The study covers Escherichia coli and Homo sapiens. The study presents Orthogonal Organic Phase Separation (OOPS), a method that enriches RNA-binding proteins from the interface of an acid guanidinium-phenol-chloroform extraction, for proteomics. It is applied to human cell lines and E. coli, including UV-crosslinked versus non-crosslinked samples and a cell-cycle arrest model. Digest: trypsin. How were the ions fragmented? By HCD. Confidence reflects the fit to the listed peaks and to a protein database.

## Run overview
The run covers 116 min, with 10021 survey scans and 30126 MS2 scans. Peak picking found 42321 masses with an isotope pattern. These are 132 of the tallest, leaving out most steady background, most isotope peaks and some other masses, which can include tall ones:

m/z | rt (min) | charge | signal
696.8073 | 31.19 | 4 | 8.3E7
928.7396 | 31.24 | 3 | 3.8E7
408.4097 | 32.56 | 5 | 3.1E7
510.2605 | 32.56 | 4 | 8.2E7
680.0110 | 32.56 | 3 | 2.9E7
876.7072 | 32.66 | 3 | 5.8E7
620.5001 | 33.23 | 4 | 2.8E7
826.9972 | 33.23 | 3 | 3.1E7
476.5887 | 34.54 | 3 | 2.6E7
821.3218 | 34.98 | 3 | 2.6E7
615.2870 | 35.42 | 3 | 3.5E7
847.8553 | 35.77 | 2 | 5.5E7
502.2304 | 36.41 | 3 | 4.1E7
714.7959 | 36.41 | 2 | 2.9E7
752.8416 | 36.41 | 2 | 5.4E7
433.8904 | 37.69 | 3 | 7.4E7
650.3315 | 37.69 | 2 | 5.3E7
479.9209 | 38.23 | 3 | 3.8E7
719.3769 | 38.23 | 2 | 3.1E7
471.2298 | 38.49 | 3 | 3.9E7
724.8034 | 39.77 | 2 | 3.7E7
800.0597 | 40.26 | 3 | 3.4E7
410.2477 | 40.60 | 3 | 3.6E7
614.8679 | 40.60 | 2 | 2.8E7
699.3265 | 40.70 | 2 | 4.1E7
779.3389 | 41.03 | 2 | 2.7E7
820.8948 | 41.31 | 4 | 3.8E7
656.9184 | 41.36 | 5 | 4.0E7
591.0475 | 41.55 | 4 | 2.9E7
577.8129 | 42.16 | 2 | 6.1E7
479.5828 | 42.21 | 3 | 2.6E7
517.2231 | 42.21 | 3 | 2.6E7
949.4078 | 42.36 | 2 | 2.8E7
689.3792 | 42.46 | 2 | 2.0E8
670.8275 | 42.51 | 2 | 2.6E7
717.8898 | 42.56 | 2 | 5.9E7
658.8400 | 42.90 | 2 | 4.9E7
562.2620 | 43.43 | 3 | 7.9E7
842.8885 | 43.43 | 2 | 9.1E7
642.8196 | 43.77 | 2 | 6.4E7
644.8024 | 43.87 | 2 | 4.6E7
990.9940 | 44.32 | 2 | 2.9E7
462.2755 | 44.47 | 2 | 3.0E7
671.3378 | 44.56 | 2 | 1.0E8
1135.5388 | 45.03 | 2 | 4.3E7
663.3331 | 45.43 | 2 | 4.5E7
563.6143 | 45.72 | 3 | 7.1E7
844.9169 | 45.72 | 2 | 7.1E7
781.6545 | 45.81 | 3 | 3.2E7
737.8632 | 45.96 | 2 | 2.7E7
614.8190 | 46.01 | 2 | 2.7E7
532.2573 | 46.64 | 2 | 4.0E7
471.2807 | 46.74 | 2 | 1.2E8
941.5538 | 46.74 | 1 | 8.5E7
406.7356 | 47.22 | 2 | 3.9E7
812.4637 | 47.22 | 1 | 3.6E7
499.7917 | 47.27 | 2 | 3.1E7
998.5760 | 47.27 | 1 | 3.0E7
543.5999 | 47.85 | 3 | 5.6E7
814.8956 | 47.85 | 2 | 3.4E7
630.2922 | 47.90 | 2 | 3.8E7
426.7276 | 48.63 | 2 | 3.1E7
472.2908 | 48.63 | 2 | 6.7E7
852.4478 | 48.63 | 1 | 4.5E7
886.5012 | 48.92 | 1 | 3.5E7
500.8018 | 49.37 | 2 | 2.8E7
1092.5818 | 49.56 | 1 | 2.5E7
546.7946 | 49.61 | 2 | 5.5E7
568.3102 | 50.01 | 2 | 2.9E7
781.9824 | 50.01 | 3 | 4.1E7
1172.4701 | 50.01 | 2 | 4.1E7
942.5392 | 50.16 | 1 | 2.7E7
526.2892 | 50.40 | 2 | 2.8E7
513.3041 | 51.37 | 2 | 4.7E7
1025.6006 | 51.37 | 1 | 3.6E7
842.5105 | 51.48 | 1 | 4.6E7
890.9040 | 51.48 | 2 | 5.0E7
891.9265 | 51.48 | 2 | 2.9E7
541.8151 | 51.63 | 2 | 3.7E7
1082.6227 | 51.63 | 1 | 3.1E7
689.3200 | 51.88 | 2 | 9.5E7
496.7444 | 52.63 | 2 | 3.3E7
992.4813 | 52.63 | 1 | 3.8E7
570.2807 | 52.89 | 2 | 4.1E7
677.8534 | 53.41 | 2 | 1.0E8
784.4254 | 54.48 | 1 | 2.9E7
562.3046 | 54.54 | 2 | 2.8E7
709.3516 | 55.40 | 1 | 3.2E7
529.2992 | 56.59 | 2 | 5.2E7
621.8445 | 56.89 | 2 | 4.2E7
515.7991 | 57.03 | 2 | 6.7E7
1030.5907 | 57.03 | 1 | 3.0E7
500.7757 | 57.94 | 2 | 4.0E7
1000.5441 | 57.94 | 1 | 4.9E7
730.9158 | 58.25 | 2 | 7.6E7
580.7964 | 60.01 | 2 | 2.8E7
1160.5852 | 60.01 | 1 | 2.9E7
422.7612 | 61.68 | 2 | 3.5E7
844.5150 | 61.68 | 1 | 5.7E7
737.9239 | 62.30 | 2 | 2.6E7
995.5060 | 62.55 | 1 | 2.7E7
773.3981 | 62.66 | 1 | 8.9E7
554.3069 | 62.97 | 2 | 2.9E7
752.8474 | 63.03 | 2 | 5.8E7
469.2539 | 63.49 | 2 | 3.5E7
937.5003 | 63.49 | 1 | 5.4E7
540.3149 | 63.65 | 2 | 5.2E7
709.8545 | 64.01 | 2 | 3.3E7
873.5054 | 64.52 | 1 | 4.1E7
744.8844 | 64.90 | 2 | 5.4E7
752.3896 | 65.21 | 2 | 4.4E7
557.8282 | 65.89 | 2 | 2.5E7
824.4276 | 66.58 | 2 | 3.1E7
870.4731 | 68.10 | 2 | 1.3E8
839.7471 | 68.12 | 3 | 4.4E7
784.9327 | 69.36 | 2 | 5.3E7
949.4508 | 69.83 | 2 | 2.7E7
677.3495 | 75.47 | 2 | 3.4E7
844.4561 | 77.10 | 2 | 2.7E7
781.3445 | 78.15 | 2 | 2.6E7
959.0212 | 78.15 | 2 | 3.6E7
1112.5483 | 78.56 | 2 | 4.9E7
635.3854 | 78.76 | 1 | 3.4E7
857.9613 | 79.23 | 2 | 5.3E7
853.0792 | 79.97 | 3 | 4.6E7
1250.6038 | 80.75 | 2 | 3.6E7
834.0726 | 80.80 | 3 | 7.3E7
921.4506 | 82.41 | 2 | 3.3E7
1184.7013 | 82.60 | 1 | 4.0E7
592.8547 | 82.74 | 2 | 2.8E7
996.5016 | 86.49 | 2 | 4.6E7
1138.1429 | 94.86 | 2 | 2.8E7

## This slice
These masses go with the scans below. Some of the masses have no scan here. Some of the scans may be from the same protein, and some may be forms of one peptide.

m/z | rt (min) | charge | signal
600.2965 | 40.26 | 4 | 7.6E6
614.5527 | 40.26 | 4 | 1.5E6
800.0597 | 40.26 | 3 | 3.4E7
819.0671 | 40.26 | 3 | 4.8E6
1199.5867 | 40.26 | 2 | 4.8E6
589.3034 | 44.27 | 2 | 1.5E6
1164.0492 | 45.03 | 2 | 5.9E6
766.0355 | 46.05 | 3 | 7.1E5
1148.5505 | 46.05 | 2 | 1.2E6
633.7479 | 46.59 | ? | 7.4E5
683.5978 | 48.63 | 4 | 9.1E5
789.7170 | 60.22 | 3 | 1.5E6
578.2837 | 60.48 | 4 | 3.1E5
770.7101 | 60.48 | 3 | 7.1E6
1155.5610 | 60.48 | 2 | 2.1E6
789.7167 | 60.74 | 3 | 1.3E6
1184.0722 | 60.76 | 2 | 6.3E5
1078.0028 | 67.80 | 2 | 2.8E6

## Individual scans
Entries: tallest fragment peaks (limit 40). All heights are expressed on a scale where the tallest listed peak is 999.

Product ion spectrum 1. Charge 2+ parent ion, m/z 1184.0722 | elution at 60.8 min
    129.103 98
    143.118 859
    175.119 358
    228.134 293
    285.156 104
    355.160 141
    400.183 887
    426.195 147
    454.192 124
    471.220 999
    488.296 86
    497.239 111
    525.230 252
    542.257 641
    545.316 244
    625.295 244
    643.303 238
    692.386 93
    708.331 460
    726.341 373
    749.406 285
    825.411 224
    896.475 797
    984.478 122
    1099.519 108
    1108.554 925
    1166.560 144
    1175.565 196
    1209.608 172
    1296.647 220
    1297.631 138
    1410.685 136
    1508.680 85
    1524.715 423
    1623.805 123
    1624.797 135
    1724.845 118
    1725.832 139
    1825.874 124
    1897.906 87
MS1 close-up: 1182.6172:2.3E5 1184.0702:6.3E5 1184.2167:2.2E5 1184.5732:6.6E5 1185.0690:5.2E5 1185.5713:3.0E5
Peak assignments: y1 +R 175.12, y4 +GQK 488.30, y5 +G 545.32, y6 +F 692.39, y7 +G 749.41, y8 +F 896.48, y10 +PD 1108.55, y11 +T 1209.61, y12 +S 1296.65, y13 +N 1410.69, y14 +N 1524.72, y15 +V 1623.81, y16 +T 1724.85, y17 +T 1825.87, y19^2 +AA 984.48, b2 +[Carbamidomethyl]-IG 228.13, b3 +G 285.16, b4 +D 400.18, b5 +A 471.22, b6 +A 542.26, b7 +T 643.30, b7-18 625.30, b8-18 726.34, b9-18 825.41, a1 143.12, prec-17^2 1175.57, y15 isotope 1624.80
Matches:
1. [Carbamidomethyl]-IGGDAATTVNNSTPDFGFGGQKR: likely, 75%
From: Far upstream element-binding protein 2 (KHSRP, Q92945, Homo sapiens), if the peptide is right

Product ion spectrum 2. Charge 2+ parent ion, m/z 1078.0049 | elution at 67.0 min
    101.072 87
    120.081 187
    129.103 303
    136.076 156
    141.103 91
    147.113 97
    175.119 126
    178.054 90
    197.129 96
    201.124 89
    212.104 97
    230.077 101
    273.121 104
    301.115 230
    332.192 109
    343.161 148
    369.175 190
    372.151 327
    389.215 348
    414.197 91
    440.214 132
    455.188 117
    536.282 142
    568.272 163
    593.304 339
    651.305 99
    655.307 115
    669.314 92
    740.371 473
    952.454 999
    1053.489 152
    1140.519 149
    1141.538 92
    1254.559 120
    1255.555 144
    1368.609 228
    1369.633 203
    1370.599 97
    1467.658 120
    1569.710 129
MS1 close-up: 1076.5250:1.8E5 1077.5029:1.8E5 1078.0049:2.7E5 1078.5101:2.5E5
Peak assignments: y1 +K 147.11, y3 +GQ 332.19, y4 +G 389.22, y5 +F 536.28, y6 +G 593.30, y7 +F 740.37, y9 +PD 952.45, y10 +T 1053.49, y11 +S 1140.52, y12 +N[Deamidated] 1255.56, y15 +TVN 1569.71, b4 343.16, b5 +A 414.20, y1-18 129.10, b7-18 568.27, b8-18 669.31, int. TV 201.12, int. NN[Deamidated] 230.08, int. GGDA 301.12, Imm-Q 101.07, Imm-F 120.08
Matches:
1. IGGDAATTVNN[Deamidated]STPDFGFGGQK: toss-up, 55%
2. IGGDAATTVN[Deamidated]NSTPDFGFGGQK: long shot, 15%
3. IGGDAATTVNNSTPDFGFGGQK as its M+1 isotope: long shot, 15%
From: Far upstream element-binding protein 2 (KHSRP, Q92945, Homo sapiens)

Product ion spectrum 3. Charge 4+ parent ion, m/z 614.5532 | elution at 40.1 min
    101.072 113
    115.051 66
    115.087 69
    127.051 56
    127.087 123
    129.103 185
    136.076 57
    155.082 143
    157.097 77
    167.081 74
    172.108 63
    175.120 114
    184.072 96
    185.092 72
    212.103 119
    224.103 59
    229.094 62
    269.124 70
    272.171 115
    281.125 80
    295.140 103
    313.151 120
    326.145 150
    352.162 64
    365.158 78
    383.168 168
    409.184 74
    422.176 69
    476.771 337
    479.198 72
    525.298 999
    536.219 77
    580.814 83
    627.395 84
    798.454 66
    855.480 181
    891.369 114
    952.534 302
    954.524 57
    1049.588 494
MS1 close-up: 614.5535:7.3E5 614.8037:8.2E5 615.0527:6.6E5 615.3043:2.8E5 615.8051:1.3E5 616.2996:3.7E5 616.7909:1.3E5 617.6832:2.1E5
Peak assignments: none
Matches: unknown

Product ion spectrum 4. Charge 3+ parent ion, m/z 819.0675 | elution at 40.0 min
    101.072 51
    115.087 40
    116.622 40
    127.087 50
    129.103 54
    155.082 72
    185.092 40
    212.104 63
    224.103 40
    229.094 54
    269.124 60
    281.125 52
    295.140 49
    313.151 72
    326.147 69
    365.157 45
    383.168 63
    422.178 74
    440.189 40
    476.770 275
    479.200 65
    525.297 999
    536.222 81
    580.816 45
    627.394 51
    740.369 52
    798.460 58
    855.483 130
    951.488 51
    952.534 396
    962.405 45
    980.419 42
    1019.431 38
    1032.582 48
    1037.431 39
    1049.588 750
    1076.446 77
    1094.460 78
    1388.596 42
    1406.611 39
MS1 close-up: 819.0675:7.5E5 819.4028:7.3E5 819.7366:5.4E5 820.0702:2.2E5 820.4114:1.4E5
Peak assignments: none
Matches: none found

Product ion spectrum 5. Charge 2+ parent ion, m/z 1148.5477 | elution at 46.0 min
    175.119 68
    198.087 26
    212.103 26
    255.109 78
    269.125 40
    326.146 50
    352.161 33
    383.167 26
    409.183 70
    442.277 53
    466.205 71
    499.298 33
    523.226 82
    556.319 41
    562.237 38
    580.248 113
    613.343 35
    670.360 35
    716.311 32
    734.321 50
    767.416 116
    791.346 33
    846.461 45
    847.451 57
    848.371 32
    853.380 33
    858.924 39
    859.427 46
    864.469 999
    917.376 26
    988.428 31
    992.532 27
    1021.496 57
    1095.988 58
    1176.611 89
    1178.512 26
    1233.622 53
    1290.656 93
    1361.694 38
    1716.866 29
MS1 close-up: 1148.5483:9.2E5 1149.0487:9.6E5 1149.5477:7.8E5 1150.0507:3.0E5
Peak assignments: y1 +R 175.12, y4 +PGI 442.28, y5 +G 499.30, y6 +G 556.32, y7 +G 613.34, y8 +G 670.36, y9 +P 767.42, y10 +P 864.47, y11 +Q 992.53, y13 +PS 1176.61, y15 +GG 1290.66, y16 +A 1361.69, y21^2 858.92, y26^2 1021.50, b3 +[Delta:H(2)C(2)]-GGG 198.09, b4 +G 255.11, b5 +P 352.16, b6 +G 409.18, b7 +G 466.21, b8 +G 523.23, b9 +G 580.25, b11 +PG 734.32, b12 +G 791.35, b13 +G 848.37, b9-18 562.24, b11-18 716.31, b15-18 988.43, int. GGP 212.10, int. GGGP 269.13, int. PGGGG 326.15, y21^2 isotope 859.43
Matches:
1. [Delta:H(2)C(2)]-GGGGPGGGGPGGGSAGGPSQPPGGGGPGIR: very likely, 90%
From: Far upstream element-binding protein 2 (KHSRP, Q92945, Homo sapiens)

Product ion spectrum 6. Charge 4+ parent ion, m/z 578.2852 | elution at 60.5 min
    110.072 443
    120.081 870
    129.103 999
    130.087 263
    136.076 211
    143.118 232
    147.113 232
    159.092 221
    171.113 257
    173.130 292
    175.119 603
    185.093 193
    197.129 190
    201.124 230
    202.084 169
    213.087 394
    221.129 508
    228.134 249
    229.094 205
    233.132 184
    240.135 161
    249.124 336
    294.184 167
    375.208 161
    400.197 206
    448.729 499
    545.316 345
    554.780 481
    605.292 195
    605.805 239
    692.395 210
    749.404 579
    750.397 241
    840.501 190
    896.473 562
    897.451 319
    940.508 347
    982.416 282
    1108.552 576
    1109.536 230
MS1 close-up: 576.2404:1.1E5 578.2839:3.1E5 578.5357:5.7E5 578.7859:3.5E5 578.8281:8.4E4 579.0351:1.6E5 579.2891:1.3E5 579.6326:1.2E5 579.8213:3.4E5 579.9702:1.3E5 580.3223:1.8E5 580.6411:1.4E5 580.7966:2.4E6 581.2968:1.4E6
Peak assignments: y1 +R 175.12, y5 545.32, y7 +GF 749.40, y7^2 375.21, y8 +F 896.47, y10 +PD 1108.55, y10^2 554.78, b2 +IG 171.11, b3 +G 228.13, a2 143.12, Imm-F 120.08
Matches:
1. IGGDAATTVNNSTPDFGFGGQKR: very likely, 90%
From: Far upstream element-binding protein 2 (KHSRP, Q92945, Homo sapiens)

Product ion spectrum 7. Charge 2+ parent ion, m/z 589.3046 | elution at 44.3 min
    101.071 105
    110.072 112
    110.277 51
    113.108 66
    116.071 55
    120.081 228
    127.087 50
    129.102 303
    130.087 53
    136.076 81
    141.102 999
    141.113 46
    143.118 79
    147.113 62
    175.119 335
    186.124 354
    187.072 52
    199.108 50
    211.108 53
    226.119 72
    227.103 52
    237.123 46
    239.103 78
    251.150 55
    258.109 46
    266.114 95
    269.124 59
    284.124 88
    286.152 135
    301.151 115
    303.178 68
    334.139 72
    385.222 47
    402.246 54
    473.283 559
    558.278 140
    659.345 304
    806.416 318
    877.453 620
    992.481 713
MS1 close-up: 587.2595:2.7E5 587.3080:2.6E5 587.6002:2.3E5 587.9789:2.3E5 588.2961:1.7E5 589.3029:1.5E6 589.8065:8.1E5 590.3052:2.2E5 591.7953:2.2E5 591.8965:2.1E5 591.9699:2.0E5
Peak assignments: y1 +R 175.12, y2 +Q 303.18, y3 +V 402.25, y4 +A 473.28, y6 +AD 659.35, y7 +F 806.42, y8 +A 877.45, y9 +D 992.48, b1 +[Carbamidomethyl]-K 186.12, b2 +D 301.15, y2-17 286.15, y3-17 385.22, b2-17 284.12, int. DA 187.07, int. ADA 258.11, int. DAF 334.14, Imm-Q 101.07, Imm-F 120.08
Matches:
1. [Carbamidomethyl]-KDAFADAVQR: likely, 75%
2. K[Carbamidomethyl]DAFADAVQR: long shot, 15%
From: Far upstream element-binding protein 2 (KHSRP, Q92945, Homo sapiens)

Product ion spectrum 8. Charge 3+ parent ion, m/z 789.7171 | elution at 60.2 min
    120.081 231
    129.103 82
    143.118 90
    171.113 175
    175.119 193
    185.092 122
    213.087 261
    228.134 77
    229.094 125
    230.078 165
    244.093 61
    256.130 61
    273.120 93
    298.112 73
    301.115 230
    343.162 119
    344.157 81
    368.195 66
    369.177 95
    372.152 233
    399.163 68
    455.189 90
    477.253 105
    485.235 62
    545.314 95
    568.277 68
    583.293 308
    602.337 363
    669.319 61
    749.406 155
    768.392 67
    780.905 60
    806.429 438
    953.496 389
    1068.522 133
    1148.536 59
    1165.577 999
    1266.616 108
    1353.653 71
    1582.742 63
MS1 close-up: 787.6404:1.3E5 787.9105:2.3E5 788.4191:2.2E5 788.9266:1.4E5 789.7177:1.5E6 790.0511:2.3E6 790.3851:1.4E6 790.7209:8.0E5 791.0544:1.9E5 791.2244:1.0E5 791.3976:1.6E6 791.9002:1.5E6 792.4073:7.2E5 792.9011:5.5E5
Compared with scan 6, this peptide measures about 57.02 Da heavier. The peaks in common include scan 6's b2, b3 and y1. Moved by the same mass, divided by the ion's charge: scan 6's y5 to 602.34, y7 to 806.43, y8 to 953.50, y10 to 1165.58, y10^2 to 583.29.
Peak assignments: y1 +R 175.12, y4 +GQK[Carbamidomethyl] 545.31, y5 +G 602.34, y6 +F 749.41, y7 +G 806.43, y8 +F 953.50, y8^2 477.25, y9 +D 1068.52, y10 +P 1165.58, y10^2 583.29, y11 +T 1266.62, y12 +S 1353.65, b2 +IG 171.11, b3 +G 228.13, b4 +D 343.16, b6 +AA 485.24, b7-18 568.28, b8-18 669.32, b9-18 768.39, a2 143.12, int. PD-28 185.09, int. PD 213.09, int. NN 229.09, int. GGD 230.08, int. GDA 244.09, int. GGDA 301.12, Imm-F 120.08
Matches:
1. IGGDAATTVNNSTPDFGFGGQK[Carbamidomethyl]R: likely, 70%
From: Far upstream element-binding protein 2 (KHSRP, Q92945, Homo sapiens), if the peptide is right

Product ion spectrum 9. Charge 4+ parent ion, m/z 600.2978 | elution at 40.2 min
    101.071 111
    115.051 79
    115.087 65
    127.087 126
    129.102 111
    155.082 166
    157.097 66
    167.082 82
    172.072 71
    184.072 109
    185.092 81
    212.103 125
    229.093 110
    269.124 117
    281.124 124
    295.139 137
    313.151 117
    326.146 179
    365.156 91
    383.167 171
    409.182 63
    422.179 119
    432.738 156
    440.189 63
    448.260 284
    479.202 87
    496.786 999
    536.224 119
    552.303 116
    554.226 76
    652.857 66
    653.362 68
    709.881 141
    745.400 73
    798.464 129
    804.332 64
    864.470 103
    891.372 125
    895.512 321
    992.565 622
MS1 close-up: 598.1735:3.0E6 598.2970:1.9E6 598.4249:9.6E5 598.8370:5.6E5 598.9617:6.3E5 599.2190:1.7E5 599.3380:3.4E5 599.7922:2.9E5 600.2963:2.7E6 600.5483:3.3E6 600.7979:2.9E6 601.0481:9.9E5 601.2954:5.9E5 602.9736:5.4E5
Peak assignments: y9 798.46, y10 +P 895.51, y10^2 448.26, y11 +P 992.57, y11^2 496.79, y14^2 +PSQ 652.86, y16^2 +GG 709.88, y17^2 +A 745.40, b2 +GG 115.05, b3 +G 172.07, b4 +G 229.09, b5 +P 326.15, b6 +G 383.17, b7 +G 440.19, b9 +GG 554.23, y1-18 129.10, y12-17^2 552.30, b6-18 365.16, b7-18 422.18, b8-18 479.20, b9-18 536.22, b13-18 804.33, b14-18 891.37, int. GP-28 127.09, int. GP 155.08, int. PS-28 157.10, int. PS-18 167.08, int. PS 185.09, int. GGP 212.10, int. GGGP 269.12, int. PSQ-18 295.14, int. PSQ 313.15, Imm-Q 101.07, y14^2 isotope 653.36
Matches:
1. GGGGPGGGGPGGGSAGGPSQPPGGGGPGIRK: very likely, 90%
From: Far upstream element-binding protein 2 (KHSRP, Q92945, Homo sapiens)

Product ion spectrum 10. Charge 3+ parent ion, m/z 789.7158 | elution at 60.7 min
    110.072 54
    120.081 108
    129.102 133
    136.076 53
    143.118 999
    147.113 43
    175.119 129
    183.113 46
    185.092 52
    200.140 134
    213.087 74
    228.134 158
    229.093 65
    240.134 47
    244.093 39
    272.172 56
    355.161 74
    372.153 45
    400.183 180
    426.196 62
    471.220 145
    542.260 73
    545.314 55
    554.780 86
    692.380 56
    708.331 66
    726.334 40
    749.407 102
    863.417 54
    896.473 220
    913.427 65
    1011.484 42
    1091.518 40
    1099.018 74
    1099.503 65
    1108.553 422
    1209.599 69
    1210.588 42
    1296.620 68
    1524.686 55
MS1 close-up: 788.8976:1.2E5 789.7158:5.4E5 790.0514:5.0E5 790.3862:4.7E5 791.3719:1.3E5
Against scan 6, this peptide measures about 57.01 Da heavier. Recurring here: scan 6's y1, y5, y7, y8, y10 and y10^2.
Peak assignments: y1 +R 175.12, y5 545.31, y6 +F 692.38, y7 +G 749.41, y8 +F 896.47, y10 +PD 1108.55, y10^2 554.78, y11 +T 1209.60, y12 +S 1296.62, y22^2 1099.02, b2 +[Carbamidomethyl]-IG 228.13, b4 +GD 400.18, b5 +A 471.22, b6 +A 542.26, y10-17 1091.52, b8-18 726.33, a1 143.12, a2 200.14, int. PD-28 185.09, int. PD 213.09, int. NN 229.09, int. GDA 244.09, Imm-F 120.08
Matches:
1. [Carbamidomethyl]-IGGDAATTVNNSTPDFGFGGQKR: likely, 75%
From: Far upstream element-binding protein 2 (KHSRP, Q92945, Homo sapiens), if the peptide is right

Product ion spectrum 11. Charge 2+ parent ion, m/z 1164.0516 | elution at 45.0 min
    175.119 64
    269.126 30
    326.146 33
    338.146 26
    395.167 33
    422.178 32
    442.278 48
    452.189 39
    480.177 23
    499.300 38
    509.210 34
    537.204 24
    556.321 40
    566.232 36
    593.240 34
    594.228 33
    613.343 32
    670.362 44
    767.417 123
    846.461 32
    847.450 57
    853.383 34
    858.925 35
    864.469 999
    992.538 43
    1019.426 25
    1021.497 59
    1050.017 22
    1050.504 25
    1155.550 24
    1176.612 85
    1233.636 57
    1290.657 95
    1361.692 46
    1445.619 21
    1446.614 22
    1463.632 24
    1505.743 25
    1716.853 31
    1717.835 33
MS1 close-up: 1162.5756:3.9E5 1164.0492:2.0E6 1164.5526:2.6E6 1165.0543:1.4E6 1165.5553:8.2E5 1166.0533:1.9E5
Peak assignments: y1 +R 175.12, y4 +PGI 442.28, y5 +G 499.30, y6 +G 556.32, y7 +G 613.34, y8 +G 670.36, y9 +P 767.42, y10 +P 864.47, y13 +PSQ 1176.61, y14 +G 1233.64, y15 +G 1290.66, y16 +A 1361.69, y18 +GS 1505.74, y21 +PGG 1716.85, y21^2 858.93, y26^2 1021.50, b20 1463.63, y10-17 847.45, b6-18 422.18, b9-18 593.24, b15-18 1019.43, b20-18 1445.62, b20-17 1446.61, int. GGGP 269.13, int. PGGGG 326.15
Matches:
1. [Carbamidomethyl]-GGGGPGGGGPGGGSAGGPSQPPGGGGPGIR: long shot, 30%
From: Far upstream element-binding protein 2 (KHSRP, Q92945, Homo sapiens), if the peptide is right

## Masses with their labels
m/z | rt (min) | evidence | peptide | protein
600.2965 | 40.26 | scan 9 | GGGGPGGGGPGGGSAGGPSQPPGGGGPGIRK | KHSRP
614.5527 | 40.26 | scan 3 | unlabelled | -
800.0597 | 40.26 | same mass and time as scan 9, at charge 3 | GGGGPGGGGPGGGSAGGPSQPPGGGGPGIRK | KHSRP
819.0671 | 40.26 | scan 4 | unlabelled | -
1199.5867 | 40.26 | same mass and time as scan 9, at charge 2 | GGGGPGGGGPGGGSAGGPSQPPGGGGPGIRK | KHSRP
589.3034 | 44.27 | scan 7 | [Carbamidomethyl]-KDAFADAVQR (site uncertain) | KHSRP
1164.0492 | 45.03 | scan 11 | [Carbamidomethyl]-GGGGPGGGGPGGGSAGGPSQPPGGGGPGIR (only a guess) | KHSRP, if the peptide is right
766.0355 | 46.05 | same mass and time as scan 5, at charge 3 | [Delta:H(2)C(2)]-GGGGPGGGGPGGGSAGGPSQPPGGGGPGIR | KHSRP
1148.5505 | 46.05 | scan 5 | [Delta:H(2)C(2)]-GGGGPGGGGPGGGSAGGPSQPPGGGGPGIR | KHSRP
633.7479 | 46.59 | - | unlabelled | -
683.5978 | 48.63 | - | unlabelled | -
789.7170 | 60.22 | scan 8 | IGGDAATTVNNSTPDFGFGGQK[Carbamidomethyl]R (uncertain) | KHSRP, if the peptide is right
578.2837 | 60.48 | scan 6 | IGGDAATTVNNSTPDFGFGGQKR | KHSRP
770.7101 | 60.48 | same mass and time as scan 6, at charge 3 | IGGDAATTVNNSTPDFGFGGQKR | KHSRP
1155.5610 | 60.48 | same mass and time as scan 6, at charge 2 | IGGDAATTVNNSTPDFGFGGQKR | KHSRP
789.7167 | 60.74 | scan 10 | [Carbamidomethyl]-IGGDAATTVNNSTPDFGFGGQKR (uncertain) | KHSRP, if the peptide is right
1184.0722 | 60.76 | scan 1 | [Carbamidomethyl]-IGGDAATTVNNSTPDFGFGGQKR (uncertain) | KHSRP, if the peptide is right
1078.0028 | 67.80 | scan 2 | IGGDAATTVNN[Deamidated]STPDFGFGGQK (modification uncertain) | KHSRP

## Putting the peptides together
- Scans 2, 5, 6, 7 and 9: 5 peptides of Far upstream element-binding protein 2 (KHSRP, Q92945, Homo sapiens). These scans cover residues 41-80 and 88-110 of its 711 residues. Scans 1, 8, 10 and 11 may belong here too.